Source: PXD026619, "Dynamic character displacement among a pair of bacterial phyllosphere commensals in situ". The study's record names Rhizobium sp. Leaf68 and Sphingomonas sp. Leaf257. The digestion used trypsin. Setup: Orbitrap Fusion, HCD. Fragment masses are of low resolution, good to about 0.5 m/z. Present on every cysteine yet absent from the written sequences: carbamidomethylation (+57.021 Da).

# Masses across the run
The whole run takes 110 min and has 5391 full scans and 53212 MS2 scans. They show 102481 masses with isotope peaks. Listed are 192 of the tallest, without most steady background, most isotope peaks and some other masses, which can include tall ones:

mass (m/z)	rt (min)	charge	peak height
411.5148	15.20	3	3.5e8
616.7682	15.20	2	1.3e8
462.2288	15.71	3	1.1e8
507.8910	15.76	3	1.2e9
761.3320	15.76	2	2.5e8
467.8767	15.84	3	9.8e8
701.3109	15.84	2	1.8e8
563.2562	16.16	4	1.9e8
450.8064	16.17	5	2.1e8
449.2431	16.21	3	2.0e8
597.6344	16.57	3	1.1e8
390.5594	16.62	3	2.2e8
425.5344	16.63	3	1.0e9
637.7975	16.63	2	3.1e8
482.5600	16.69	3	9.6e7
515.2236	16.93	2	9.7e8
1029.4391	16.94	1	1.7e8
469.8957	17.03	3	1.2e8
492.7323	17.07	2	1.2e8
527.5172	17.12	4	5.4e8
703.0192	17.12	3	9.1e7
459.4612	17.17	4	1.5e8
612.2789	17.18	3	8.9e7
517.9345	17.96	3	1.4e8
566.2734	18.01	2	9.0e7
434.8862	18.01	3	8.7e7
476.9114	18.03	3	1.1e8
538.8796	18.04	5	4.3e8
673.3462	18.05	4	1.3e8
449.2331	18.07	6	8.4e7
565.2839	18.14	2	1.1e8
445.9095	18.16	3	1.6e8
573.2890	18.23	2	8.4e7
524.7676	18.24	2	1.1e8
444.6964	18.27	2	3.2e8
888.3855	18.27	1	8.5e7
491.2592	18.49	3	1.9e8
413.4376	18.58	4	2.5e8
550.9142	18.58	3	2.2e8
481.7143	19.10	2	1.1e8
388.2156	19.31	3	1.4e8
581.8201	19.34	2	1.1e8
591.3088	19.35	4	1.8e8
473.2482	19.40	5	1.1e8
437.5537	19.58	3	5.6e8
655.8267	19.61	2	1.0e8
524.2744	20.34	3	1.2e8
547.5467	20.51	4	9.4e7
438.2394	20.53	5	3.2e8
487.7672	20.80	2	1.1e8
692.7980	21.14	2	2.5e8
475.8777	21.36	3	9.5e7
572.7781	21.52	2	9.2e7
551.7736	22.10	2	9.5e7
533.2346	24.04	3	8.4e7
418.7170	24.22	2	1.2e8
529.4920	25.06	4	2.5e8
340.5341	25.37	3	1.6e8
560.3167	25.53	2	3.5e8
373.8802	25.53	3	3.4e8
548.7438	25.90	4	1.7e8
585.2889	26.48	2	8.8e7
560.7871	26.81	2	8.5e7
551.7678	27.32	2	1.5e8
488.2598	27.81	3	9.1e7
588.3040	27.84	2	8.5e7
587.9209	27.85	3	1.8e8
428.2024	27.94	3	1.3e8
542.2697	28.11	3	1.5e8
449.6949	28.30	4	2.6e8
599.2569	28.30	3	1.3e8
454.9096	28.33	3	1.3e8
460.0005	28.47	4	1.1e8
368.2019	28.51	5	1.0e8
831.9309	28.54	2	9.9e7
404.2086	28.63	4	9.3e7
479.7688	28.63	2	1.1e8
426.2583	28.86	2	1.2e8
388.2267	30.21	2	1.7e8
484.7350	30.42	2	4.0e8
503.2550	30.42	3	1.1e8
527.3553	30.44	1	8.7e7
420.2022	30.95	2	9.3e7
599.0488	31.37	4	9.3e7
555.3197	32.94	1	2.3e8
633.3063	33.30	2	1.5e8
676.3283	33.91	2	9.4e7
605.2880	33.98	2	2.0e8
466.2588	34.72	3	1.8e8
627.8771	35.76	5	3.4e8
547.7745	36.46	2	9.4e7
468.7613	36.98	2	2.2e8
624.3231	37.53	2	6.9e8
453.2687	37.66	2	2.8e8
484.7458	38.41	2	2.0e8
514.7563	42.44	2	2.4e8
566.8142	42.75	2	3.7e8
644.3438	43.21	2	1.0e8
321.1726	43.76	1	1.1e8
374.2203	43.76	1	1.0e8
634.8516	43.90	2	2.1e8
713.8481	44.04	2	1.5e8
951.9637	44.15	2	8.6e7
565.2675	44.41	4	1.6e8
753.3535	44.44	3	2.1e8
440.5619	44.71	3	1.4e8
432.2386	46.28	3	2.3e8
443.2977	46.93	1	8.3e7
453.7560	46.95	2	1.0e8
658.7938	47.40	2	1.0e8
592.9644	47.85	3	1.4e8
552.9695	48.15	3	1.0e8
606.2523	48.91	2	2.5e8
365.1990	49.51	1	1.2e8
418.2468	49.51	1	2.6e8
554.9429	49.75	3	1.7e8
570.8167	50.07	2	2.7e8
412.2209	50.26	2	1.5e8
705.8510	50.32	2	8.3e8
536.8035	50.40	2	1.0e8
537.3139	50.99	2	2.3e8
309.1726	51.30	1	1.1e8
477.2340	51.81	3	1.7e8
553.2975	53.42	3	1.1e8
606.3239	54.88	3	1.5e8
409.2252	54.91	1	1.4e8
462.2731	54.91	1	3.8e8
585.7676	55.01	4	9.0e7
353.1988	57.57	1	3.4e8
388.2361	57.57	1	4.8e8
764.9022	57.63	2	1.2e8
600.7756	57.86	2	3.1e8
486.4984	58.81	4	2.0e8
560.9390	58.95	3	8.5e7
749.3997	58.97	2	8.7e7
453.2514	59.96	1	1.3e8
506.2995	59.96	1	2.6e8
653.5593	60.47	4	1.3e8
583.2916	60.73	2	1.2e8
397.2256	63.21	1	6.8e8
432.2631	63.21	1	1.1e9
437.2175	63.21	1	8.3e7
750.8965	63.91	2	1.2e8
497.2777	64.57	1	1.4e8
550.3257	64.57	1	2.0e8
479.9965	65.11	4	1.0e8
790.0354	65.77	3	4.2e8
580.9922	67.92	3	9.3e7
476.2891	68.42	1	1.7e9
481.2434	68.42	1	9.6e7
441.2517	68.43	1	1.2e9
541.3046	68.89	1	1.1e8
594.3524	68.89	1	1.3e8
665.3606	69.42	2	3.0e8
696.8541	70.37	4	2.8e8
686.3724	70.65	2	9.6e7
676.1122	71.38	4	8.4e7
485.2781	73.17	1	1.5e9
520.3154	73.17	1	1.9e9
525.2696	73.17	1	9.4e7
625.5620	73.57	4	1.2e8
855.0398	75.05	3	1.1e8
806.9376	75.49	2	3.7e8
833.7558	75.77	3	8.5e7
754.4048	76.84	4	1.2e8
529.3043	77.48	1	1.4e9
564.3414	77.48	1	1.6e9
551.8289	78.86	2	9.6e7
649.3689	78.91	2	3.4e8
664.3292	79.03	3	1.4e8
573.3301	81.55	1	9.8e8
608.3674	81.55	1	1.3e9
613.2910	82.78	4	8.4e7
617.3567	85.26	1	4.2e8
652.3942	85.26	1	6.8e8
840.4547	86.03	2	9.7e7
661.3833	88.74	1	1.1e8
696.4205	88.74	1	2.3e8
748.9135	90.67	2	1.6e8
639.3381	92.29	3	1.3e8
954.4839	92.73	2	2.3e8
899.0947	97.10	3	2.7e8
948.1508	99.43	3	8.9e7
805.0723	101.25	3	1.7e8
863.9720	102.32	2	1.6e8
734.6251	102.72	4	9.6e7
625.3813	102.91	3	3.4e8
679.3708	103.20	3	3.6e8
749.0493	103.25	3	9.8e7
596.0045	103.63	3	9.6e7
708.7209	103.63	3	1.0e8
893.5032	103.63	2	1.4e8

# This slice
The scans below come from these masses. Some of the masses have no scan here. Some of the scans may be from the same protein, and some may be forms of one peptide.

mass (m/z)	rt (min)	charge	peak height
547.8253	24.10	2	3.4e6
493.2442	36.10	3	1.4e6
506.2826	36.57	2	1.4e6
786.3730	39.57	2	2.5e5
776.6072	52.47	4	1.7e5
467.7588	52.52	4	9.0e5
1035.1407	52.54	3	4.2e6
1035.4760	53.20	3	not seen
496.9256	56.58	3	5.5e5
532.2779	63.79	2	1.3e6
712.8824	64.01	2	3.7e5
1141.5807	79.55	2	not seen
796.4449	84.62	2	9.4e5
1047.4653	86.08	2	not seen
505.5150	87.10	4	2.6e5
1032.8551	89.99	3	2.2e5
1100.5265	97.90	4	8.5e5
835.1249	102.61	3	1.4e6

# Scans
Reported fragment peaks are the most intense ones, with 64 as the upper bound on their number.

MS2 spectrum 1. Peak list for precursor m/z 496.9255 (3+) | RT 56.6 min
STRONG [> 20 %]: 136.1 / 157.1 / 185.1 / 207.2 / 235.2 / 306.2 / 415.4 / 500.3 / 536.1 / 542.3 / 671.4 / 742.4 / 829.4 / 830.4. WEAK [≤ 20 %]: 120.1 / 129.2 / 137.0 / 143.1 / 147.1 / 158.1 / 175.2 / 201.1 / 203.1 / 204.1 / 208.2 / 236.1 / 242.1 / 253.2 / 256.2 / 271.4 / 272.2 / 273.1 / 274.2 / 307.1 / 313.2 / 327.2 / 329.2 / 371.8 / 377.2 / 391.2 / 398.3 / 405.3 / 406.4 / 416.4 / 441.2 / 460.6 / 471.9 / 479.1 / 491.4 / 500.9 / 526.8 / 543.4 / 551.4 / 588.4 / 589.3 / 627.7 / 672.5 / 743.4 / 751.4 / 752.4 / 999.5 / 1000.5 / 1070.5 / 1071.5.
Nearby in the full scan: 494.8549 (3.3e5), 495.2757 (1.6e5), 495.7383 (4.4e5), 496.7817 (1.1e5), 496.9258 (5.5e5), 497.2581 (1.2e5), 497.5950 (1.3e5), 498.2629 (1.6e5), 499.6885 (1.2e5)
Proposed peptide: YAAIAGLSAEHMVR
Reliability: secure
Protein: Circularly permuted type 2 ATP-grasp protein (N4G62_16965, A0ABU5LVJ2, Sphingomonas sanguinis)
Interpreted peaks:
y1 175.2
y2 274.2
y3 405.3
y3++ 203.1
y4 542.3
y5 671.4
y6 742.4
y6++ 371.8
y7 829.4
y7++ 415.4
y8++ 471.9
y9 999.5
y9++ 500.3
y10 1070.5
y10++ 536.1
b2 235.2
b3 306.2
y1-H2O 157.1
y2-H2O 256.2
y10-H2O++ 526.8
a2 207.2
a4 391.2
immonium Y 136.1
y4 13C 543.4
y5 13C 672.5
y6 13C 743.4
y7 13C 830.4
y9 13C 1000.5
y10 13C 1071.5

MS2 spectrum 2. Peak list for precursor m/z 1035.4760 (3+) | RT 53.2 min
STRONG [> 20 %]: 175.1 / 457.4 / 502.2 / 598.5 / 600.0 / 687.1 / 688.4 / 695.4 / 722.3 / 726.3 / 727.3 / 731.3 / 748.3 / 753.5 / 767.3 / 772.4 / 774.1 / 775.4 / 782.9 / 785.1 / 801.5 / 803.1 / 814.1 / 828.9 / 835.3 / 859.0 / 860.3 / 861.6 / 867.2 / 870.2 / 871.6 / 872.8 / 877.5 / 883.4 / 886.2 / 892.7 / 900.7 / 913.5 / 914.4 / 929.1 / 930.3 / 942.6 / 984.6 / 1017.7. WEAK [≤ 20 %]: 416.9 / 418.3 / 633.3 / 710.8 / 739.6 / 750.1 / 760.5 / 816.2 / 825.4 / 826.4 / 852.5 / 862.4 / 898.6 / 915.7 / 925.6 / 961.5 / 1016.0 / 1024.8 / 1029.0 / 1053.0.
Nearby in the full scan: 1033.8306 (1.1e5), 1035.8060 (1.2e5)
Proposed peptide: SDNTTNETQNDLREETAEAAPEVAVQDR isolated at M+1
Reliability: probable
Protein: Protein GrpE (grpE, A0ABU5LU01, Sphingomonas sanguinis)
Interpreted peaks:
y1 175.1
y8 913.5
y8++ 457.4
y9 984.6
y16++ 886.2
y17++ 942.6
b6 633.3
b18++ 1024.8
b5-NH3 502.2
b18-H2O++ 1016.0
y3 or b4 418.3
y8 13C 914.4

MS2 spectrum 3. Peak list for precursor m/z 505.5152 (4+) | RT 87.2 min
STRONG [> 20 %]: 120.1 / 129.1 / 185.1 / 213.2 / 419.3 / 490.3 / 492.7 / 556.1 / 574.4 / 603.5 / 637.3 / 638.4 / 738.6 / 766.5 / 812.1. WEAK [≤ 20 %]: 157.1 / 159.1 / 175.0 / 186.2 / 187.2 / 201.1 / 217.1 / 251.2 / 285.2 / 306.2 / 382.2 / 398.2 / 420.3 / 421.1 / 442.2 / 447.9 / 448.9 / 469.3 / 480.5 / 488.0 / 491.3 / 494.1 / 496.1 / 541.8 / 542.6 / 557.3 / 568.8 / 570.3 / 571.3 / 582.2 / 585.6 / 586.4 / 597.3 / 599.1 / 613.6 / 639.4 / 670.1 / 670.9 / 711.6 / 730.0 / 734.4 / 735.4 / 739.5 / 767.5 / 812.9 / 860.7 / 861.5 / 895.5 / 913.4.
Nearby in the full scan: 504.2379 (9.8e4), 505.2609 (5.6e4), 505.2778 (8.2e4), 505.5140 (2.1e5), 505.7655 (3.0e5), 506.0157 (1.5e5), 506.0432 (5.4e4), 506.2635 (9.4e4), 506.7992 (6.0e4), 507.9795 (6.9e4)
Proposed peptide: LVSPFHLDTDKEFALMR
Reliability: secure
Protein: phospholipase C (HKX05_18235, A0A7Y7UPK6, Sphingomonas sanguinis)
Interpreted peaks:
y1 175.0
y2 306.2
y3 419.3
y4 490.3
y5 637.3
y6 766.5
y7++ 447.9
y9++ 556.1
y10++ 613.6
y11++ 670.1
y12++ 738.6
y13++ 812.1
y14++ 860.7
y14+++ 574.4
y15+++ 603.5
b2 213.2
b7++ 398.2
y1-H2O 157.1
a2 185.1
immonium F 120.1
y4 13C 491.3
y6 13C 767.5

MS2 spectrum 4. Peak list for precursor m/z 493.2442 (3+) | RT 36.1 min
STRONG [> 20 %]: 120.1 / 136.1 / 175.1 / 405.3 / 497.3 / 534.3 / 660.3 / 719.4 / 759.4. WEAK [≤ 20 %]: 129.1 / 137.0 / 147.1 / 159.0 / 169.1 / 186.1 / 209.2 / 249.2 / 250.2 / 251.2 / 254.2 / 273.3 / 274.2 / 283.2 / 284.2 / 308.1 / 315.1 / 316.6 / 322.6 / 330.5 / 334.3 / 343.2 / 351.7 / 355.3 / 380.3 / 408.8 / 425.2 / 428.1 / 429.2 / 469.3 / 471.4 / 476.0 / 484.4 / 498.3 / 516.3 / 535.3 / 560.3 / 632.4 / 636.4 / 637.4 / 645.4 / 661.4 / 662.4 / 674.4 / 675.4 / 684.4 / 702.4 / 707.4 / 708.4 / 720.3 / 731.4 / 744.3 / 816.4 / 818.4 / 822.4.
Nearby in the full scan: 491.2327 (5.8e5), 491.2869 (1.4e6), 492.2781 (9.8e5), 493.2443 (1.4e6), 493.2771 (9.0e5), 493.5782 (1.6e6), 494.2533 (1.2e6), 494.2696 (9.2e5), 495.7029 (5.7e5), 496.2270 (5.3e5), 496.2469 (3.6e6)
Proposed peptide: RPQDYVGQEMVR
Reliability: secure
Protein: Circularly permuted type 2 ATP-grasp protein (N4G62_16965, A0ABU5LVJ2, Sphingomonas sanguinis)
Interpreted peaks:
y1 175.1
y2 274.2
y3 405.3
y4 534.3
y5 662.4
y6 719.4
y7 818.4
b2 254.2
b4 497.3
b4++ 249.2
b5 660.3
b6 759.4
b6++ 380.3
b7 816.4
b7++ 408.8
y4-H2O 516.3
y5-NH3 645.4
y6-NH3 702.4
a1 129.1
a5 632.4
immonium Y 136.1
b4 13C 498.3
y4 13C 535.3
y6 13C 720.3

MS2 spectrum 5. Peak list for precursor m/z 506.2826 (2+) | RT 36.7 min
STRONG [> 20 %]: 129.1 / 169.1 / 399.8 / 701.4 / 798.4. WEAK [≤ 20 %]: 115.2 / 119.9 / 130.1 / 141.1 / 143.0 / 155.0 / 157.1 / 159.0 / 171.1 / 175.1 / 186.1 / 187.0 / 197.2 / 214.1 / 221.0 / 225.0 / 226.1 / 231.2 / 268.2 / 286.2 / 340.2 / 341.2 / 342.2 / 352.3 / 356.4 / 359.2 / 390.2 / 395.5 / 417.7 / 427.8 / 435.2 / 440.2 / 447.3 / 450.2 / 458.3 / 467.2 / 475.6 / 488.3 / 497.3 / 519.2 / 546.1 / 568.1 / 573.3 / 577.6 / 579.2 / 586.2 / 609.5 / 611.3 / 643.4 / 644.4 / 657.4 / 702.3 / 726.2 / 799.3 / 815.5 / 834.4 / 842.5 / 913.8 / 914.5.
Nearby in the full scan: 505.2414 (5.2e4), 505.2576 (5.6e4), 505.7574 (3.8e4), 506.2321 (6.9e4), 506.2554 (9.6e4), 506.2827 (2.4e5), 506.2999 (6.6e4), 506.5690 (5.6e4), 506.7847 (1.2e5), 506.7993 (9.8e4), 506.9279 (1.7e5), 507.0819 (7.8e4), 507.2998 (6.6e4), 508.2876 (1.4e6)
Proposed peptide: AAAPGADVLAR
Reliability: secure
Protein: Circularly permuted type 2 ATP-grasp protein (N4G62_16965, A0ABU5LVJ2, Sphingomonas sanguinis)
Interpreted peaks:
y1 175.1
y3 359.2
y4 458.3
y5 573.3
y6 644.4
y7 701.4
y8 798.4
y8++ 399.8
y9++ 435.2
b2 143.0
b3 214.1
a2 115.2
a3 186.1
a5 340.2
parent-H2O++ 497.3
y7 13C 702.3
y8 13C 799.3

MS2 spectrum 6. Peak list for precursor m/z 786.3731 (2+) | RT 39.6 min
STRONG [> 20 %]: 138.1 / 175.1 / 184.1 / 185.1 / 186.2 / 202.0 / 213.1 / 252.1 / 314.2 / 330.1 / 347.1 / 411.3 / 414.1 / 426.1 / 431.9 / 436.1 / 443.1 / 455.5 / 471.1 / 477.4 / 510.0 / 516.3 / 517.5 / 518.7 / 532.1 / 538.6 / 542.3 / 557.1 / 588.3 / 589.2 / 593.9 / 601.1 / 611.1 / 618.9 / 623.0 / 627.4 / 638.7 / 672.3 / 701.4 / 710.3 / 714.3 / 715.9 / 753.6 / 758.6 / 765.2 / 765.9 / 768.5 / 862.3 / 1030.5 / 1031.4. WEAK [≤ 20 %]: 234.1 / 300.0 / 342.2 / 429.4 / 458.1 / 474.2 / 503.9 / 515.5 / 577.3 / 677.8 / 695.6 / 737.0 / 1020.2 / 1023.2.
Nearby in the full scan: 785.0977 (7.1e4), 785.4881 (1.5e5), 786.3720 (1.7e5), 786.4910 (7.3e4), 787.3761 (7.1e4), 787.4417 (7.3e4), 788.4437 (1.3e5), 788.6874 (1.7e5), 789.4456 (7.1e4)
Proposed peptide: VIEEAPAPGMDDATR
Reliability: secure
Protein: Methylcrotonoyl-CoA carboxylase (SB4_09270, A0A147IV51, Sphingomonas sanguinis)
Interpreted peaks:
y1 175.1
y3 347.1
y5 577.3
y7 765.2
y8 862.3
y8++ 431.9
y10 1030.5
y14++ 737.0
b2 213.1
b3 342.2
b4 471.1
b5 542.3
b7 710.3
a2 185.1
a3 314.2
y10 13C 1031.4

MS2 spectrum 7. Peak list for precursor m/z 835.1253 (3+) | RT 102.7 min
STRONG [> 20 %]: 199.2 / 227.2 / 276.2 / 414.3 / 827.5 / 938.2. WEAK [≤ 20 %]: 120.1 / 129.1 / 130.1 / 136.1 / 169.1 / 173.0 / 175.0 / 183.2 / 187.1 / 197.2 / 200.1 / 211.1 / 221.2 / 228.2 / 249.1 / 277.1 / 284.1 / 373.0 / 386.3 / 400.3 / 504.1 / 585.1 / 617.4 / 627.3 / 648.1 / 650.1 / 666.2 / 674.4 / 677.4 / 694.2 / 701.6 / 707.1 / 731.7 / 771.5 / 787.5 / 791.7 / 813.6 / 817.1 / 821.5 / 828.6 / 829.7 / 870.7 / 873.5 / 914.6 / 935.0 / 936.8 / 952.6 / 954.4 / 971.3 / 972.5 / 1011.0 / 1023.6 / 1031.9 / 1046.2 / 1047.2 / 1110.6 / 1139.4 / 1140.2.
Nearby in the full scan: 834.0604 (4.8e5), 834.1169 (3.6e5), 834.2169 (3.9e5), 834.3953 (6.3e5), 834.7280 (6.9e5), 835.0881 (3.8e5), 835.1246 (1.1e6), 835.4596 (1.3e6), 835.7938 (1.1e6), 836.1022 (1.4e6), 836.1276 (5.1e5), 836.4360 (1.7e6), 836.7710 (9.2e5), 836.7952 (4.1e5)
Proposed peptide: IIGETDERPWPVSPVPLLIDTR
Reliability: secure
Protein: Circularly permuted type 2 ATP-grasp protein (N4G62_16965, A0ABU5LVJ2, Sphingomonas sanguinis)
Interpreted peaks:
y1 175.0
y2 276.2
y5 617.4
y7 827.5
y7++ 414.3
y9 1023.6
y10 1110.6
y15++ 873.5
y16++ 938.2
y18++ 1046.2
y20++ 1139.4
b2 227.2
b3 284.1
b11++ 648.1
b17-H2O++ 935.0
a2 199.2
y7 13C 828.6

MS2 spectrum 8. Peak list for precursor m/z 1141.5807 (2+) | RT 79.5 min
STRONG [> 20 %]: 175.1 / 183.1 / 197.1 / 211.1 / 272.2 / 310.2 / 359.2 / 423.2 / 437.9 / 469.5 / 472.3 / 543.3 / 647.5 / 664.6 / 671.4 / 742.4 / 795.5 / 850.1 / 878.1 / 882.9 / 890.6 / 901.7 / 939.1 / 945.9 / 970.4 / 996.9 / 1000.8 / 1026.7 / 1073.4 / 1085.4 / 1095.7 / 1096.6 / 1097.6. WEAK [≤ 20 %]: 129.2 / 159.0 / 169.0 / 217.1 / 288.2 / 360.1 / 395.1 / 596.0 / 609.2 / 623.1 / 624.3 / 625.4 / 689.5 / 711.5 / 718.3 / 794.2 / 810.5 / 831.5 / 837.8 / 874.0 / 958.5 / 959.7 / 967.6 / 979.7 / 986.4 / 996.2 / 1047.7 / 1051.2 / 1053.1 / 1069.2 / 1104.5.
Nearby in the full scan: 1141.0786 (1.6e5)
Proposed peptide: LPVLSDDDMAEPQQAQAIAIR isolated at M+1
Reliability: secure
Protein: Circularly permuted type 2 ATP-grasp protein (N4G62_16965, A0ABU5LVJ2, Sphingomonas sanguinis)
Interpreted peaks:
y1 175.1
y2 288.2
y3 359.2
y4 472.3
y5 543.3
y6 671.4
y7 742.4
y10 1095.7
b2 211.1
b3 310.2
b4 423.2
b6 625.4
b9 986.4
a2 183.1
y3 13C 360.1
y10 13C 1096.6

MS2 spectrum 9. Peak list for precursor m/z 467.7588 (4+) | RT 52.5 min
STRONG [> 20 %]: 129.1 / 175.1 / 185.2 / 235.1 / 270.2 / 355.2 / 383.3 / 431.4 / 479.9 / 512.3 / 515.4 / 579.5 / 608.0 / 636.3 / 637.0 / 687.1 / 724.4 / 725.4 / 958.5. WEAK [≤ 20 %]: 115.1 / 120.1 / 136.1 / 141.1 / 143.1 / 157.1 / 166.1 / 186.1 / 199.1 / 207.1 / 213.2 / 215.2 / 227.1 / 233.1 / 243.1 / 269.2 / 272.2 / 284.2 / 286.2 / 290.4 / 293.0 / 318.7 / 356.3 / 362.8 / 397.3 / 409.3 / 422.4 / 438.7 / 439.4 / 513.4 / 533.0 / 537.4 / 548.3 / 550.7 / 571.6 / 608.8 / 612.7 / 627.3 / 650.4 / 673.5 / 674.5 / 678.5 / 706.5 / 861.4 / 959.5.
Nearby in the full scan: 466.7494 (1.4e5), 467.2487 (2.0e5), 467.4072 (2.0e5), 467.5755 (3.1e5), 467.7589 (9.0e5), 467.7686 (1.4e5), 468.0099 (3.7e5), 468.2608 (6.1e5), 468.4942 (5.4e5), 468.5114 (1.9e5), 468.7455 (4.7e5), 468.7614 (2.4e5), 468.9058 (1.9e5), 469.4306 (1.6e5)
Proposed peptide: LVGLITGGGAAPHPDSLHR
Reliability: secure
Protein: Circularly permuted type 2 ATP-grasp protein (N4G62_16965, A0ABU5LVJ2, Sphingomonas sanguinis)
Interpreted peaks:
y1 175.1
y4 512.3
y5 627.3
y6 724.4
y6++ 362.8
y7 861.4
y7++ 431.4
y8 958.5
y8++ 479.9
y9++ 515.4
y10++ 550.7
y12++ 608.0
y13++ 636.3
y14++ 687.1
b2 213.2
b3 270.2
b4 383.3
a2 185.2
a4 355.2
y11++ or b6-H2O 579.5
y4 13C 513.4
y6 13C 725.4
y8 13C 959.5

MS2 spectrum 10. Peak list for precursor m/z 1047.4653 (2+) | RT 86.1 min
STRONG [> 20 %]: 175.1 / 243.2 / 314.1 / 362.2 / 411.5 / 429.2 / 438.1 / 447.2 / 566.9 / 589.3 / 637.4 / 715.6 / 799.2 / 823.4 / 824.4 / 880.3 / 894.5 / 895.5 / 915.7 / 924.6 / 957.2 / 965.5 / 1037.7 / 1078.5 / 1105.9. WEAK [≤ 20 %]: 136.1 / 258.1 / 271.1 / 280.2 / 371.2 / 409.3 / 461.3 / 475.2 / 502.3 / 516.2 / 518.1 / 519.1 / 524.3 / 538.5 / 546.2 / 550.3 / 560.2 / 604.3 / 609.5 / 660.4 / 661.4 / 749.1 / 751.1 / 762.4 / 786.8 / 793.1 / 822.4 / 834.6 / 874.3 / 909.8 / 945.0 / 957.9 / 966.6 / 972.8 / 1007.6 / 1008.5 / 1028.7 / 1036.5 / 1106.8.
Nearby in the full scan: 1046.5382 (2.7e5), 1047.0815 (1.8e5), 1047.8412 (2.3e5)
Proposed peptide: MDPSEDSPAQAAAWIDAYR
Reliability: secure
Protein: Circularly permuted type 2 ATP-grasp protein (N4G62_16965, A0ABU5LVJ2, Sphingomonas sanguinis)
Interpreted peaks:
y1 175.1
y3 409.3
y4 524.3
y5 637.4
y6 823.4
y7 894.5
y8 965.5
y9 1036.5
y17++ 924.6
b5 560.2
b7 762.4
immonium Y 136.1
y6 13C 824.4
y7 13C 895.5
y8 13C 966.6

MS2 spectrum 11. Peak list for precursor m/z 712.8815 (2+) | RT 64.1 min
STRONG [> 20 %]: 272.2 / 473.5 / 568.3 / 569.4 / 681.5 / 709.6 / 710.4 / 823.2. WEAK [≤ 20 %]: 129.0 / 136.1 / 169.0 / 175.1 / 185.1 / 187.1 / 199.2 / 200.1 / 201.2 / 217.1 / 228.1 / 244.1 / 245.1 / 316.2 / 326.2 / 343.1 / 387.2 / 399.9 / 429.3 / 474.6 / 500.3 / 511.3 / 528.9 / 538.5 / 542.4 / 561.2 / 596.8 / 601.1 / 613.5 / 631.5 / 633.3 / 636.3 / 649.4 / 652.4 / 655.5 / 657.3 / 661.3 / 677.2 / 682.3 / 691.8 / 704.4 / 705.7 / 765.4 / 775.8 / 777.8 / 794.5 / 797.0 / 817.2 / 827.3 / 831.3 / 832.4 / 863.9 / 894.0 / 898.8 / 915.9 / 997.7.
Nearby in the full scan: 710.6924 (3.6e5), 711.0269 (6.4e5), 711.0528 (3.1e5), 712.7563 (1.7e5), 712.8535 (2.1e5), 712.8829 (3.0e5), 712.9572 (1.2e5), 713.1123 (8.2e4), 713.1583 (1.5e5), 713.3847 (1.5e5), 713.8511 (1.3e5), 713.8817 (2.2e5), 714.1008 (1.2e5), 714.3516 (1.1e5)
Proposed peptide: LADEAMLIGPAPAR
Reliability: secure
Protein: Methylcrotonoyl-CoA carboxylase (SB4_09270, A0A147IV51, Sphingomonas sanguinis)
Interpreted peaks:
y1 175.1
y3 343.1
y5 511.3
y6 568.3
y7 681.5
y8 794.5
b2 185.1
b4 429.3
b5 500.3
y2-H2O 228.1
a3 272.2
y6 13C 569.4
y7 13C 682.3

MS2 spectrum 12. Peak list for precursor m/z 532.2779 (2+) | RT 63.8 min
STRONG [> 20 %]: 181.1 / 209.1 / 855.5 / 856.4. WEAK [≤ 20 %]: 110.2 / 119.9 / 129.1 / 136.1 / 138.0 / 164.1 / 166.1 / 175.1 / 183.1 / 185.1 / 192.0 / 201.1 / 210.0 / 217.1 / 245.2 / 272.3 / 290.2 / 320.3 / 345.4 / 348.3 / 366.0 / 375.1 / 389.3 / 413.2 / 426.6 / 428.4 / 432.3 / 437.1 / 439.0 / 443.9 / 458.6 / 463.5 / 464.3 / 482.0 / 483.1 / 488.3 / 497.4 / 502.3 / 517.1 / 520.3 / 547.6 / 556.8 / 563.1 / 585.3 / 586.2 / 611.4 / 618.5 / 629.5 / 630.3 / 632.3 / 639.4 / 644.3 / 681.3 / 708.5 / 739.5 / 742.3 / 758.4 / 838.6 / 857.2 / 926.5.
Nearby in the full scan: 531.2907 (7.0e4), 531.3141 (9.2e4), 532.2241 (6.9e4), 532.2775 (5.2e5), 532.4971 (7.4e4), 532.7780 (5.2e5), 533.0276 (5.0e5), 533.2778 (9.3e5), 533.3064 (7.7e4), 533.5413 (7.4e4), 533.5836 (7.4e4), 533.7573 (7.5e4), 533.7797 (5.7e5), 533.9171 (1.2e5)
Proposed peptide: HAPFFAAFR
Reliability: secure
Protein: Circularly permuted type 2 ATP-grasp protein (N4G62_16965, A0ABU5LVJ2, Sphingomonas sanguinis)
Interpreted peaks:
y1 175.1
y4 464.3
y5 611.4
y6 758.4
y7 855.5
y7++ 428.4
y8 926.5
b2 209.1
a2 181.1
y7 13C 856.4

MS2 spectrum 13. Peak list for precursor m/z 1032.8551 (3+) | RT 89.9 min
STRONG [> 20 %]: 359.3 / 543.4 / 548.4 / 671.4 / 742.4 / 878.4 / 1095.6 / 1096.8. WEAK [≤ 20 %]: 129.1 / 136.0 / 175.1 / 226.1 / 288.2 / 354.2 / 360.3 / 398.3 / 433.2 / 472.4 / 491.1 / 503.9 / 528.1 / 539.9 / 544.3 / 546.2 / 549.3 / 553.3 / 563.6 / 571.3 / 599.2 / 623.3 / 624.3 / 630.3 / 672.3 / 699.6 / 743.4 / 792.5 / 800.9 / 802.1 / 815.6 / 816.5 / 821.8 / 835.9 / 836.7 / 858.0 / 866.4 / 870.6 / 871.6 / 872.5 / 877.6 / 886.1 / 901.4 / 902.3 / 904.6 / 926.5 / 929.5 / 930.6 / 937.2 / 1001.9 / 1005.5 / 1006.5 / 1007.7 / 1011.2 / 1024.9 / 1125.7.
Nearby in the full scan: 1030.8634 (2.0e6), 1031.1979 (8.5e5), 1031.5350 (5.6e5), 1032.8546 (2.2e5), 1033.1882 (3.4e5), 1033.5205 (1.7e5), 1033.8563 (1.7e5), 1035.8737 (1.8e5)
Proposed peptide: IADCLSRLPVLSDDDMAEPQQAQAIAIR
Reliability: secure
Protein: a variant or close relative of Circularly permuted type 2 ATP-grasp protein (N4G62_16965, A0ABU5LVJ2, Sphingomonas sanguinis)
Interpreted peaks:
y1 175.1
y2 288.2
y3 359.3
y4 472.4
y5 543.4
y6 671.4
y7 742.4
y8 870.6
y10 1095.6
y10++ 548.4
b7 816.5
b8 929.5
b10 1125.7
b10++ 563.6
b15++ 835.9
b16++ 901.4
b17++ 937.2
y3 13C 360.3
y5 13C 544.3
y6 13C 672.3
y7 13C 743.4
y8 13C 871.6
b8 13C 930.6
y10 13C 1096.8

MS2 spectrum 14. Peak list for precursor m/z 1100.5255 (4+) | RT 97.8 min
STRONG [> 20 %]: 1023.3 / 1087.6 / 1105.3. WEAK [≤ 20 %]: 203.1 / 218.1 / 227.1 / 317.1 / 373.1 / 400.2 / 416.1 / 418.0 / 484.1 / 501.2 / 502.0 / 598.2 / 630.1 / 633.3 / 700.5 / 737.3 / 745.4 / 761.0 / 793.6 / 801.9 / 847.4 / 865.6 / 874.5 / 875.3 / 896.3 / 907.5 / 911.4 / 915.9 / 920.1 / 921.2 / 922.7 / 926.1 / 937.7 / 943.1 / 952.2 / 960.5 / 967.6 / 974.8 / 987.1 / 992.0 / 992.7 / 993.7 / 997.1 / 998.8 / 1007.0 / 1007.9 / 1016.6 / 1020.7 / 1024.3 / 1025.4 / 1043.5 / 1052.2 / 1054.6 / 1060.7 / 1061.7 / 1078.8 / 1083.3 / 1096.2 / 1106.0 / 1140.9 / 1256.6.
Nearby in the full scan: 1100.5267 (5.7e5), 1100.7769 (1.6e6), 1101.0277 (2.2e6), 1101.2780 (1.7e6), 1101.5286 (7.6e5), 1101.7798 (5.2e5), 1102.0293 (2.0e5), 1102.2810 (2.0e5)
Proposed peptide: SDNTTNETQNDLREETAEAAPEVAVQDRVAELENQLAEAK
Reliability: probable
Protein: Protein GrpE (grpE, A0ABU5LU01, Sphingomonas sanguinis)
Interpreted peaks:
y2 218.1
y18++ 992.0
y20+++ 737.3
b2 203.1
b3 317.1
b4 418.0
b10 1105.3
b15++ 874.5
y4-H2O 400.2
b5-H2O 501.2
y29+++ or b19++ 1060.7

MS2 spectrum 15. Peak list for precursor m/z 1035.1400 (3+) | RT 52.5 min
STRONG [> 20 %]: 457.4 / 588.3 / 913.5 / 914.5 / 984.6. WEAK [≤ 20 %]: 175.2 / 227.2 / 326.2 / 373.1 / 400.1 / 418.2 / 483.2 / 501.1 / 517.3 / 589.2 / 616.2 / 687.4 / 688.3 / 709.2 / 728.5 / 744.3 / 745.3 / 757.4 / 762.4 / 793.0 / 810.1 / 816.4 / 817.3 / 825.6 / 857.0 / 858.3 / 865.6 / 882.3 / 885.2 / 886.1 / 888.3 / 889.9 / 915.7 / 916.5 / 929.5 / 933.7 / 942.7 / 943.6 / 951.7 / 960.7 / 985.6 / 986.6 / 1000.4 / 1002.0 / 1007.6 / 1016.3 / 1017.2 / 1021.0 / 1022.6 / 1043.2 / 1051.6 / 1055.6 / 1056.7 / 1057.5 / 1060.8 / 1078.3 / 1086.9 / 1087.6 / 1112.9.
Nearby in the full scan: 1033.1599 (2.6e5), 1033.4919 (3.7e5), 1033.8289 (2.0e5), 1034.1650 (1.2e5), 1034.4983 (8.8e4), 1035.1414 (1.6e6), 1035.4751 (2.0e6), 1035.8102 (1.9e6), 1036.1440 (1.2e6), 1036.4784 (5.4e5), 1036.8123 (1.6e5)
Proposed peptide: SDNTTNETQNDLREETAEAAPEVAVQDR
Reliability: secure
Protein: Protein GrpE (grpE, A0ABU5LU01, Sphingomonas sanguinis)
Interpreted peaks:
y4 517.3
y5 588.3
y6 687.4
y7 816.4
y8 913.5
y8++ 457.4
y9 984.6
y10 1055.6
y16++ 886.1
y17++ 942.7
b7 762.4
b6-NH3 616.2
b7-H2O 744.3
y3 or b4 418.2
b18-H2O++ or b18-NH3++ 1016.3
y5 13C 589.2
y6 13C 688.3
y7 13C 817.3
y8 13C 914.5
y9 13C 985.6

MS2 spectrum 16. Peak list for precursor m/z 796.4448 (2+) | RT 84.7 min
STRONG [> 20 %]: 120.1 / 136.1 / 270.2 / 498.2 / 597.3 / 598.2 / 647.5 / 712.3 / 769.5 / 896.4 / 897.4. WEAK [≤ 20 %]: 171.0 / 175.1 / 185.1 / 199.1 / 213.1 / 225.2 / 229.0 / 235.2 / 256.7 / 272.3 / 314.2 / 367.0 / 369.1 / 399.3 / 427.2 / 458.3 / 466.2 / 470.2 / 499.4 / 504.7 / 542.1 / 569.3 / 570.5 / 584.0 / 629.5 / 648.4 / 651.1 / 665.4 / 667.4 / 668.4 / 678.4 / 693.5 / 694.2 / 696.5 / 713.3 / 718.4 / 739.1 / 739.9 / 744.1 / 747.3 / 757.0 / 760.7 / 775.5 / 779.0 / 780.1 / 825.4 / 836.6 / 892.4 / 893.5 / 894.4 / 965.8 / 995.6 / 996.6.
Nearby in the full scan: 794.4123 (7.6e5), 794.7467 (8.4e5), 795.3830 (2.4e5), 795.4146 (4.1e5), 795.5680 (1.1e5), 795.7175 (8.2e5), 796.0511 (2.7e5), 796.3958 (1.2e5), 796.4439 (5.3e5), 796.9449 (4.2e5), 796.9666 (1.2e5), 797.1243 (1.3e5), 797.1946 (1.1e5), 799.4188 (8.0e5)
Proposed peptide: VAVVDLVALDPNNPR
Reliability: secure
Protein: Circularly permuted type 2 ATP-grasp protein (N4G62_16965, A0ABU5LVJ2, Sphingomonas sanguinis)
Interpreted peaks:
y1 175.1
y2 272.3
y6 712.3
y7 825.4
y8 896.4
y9++ 498.2
b2 171.0
b3 270.2
b7 696.5
b5-H2O 466.2
b7-H2O 678.4
a6 569.3
b4 or y3-NH3 369.1
y5 or b6 597.3
b10 or y9 995.6
y6 13C 713.3
y8 13C 897.4

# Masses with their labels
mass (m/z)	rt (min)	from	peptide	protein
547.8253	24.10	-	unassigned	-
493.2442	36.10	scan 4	RPQDYVGQEMVR	Circularly permuted type 2 ATP-grasp protein (A0ABU5LVJ2)
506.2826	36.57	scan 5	AAAPGADVLAR	Circularly permuted type 2 ATP-grasp protein (A0ABU5LVJ2)
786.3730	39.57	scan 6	VIEEAPAPGMDDATR	Methylcrotonoyl-CoA carboxylase (A0A147IV51)
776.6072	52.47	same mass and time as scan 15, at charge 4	SDNTTNETQNDLREETAEAAPEVAVQDR	grpE
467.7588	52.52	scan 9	LVGLITGGGAAPHPDSLHR	Circularly permuted type 2 ATP-grasp protein (A0ABU5LVJ2)
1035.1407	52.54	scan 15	SDNTTNETQNDLREETAEAAPEVAVQDR	grpE
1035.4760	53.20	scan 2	SDNTTNETQNDLREETAEAAPEVAVQDR isolated at M+1	grpE
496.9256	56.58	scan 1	YAAIAGLSAEHMVR	Circularly permuted type 2 ATP-grasp protein (A0ABU5LVJ2)
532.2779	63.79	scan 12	HAPFFAAFR	Circularly permuted type 2 ATP-grasp protein (A0ABU5LVJ2)
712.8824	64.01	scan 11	LADEAMLIGPAPAR	Methylcrotonoyl-CoA carboxylase (A0A147IV51)
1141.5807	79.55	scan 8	LPVLSDDDMAEPQQAQAIAIR isolated at M+1	Circularly permuted type 2 ATP-grasp protein (A0ABU5LVJ2)
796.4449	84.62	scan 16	VAVVDLVALDPNNPR	Circularly permuted type 2 ATP-grasp protein (A0ABU5LVJ2)
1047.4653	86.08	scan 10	MDPSEDSPAQAAAWIDAYR	Circularly permuted type 2 ATP-grasp protein (A0ABU5LVJ2)
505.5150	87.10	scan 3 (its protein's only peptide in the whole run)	LVSPFHLDTDKEFALMR	phospholipase C (A0A7Y7UPK6) (rests on one peptide)
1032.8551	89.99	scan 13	IADCLSRLPVLSDDDMAEPQQAQAIAIR	a variant or close relative of Circularly permuted type 2 ATP-grasp protein (A0ABU5LVJ2)
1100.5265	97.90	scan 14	SDNTTNETQNDLREETAEAAPEVAVQDRVAELENQLAEAK	grpE
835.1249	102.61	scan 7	IIGETDERPWPVSPVPLLIDTR	Circularly permuted type 2 ATP-grasp protein (A0ABU5LVJ2)

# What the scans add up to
- Scans 1, 4, 5, 7, 8, 9, 10, 12, 13 and 16: 10 peptides of Circularly permuted type 2 ATP-grasp protein (N4G62_16965, A0ABU5LVJ2, Sphingomonas sanguinis) or of its close relatives.
- Scans 2, 14 and 15: 2 peptides of Protein GrpE (grpE, A0ABU5LU01, Sphingomonas sanguinis). These scans cover residues 2-41 of its 181 residues.
- Scans 6 and 11: 2 peptides of Methylcrotonoyl-CoA carboxylase (SB4_09270, A0A147IV51, Sphingomonas sanguinis). These scans cover residues 44-57 and 238-252 of its 617 residues.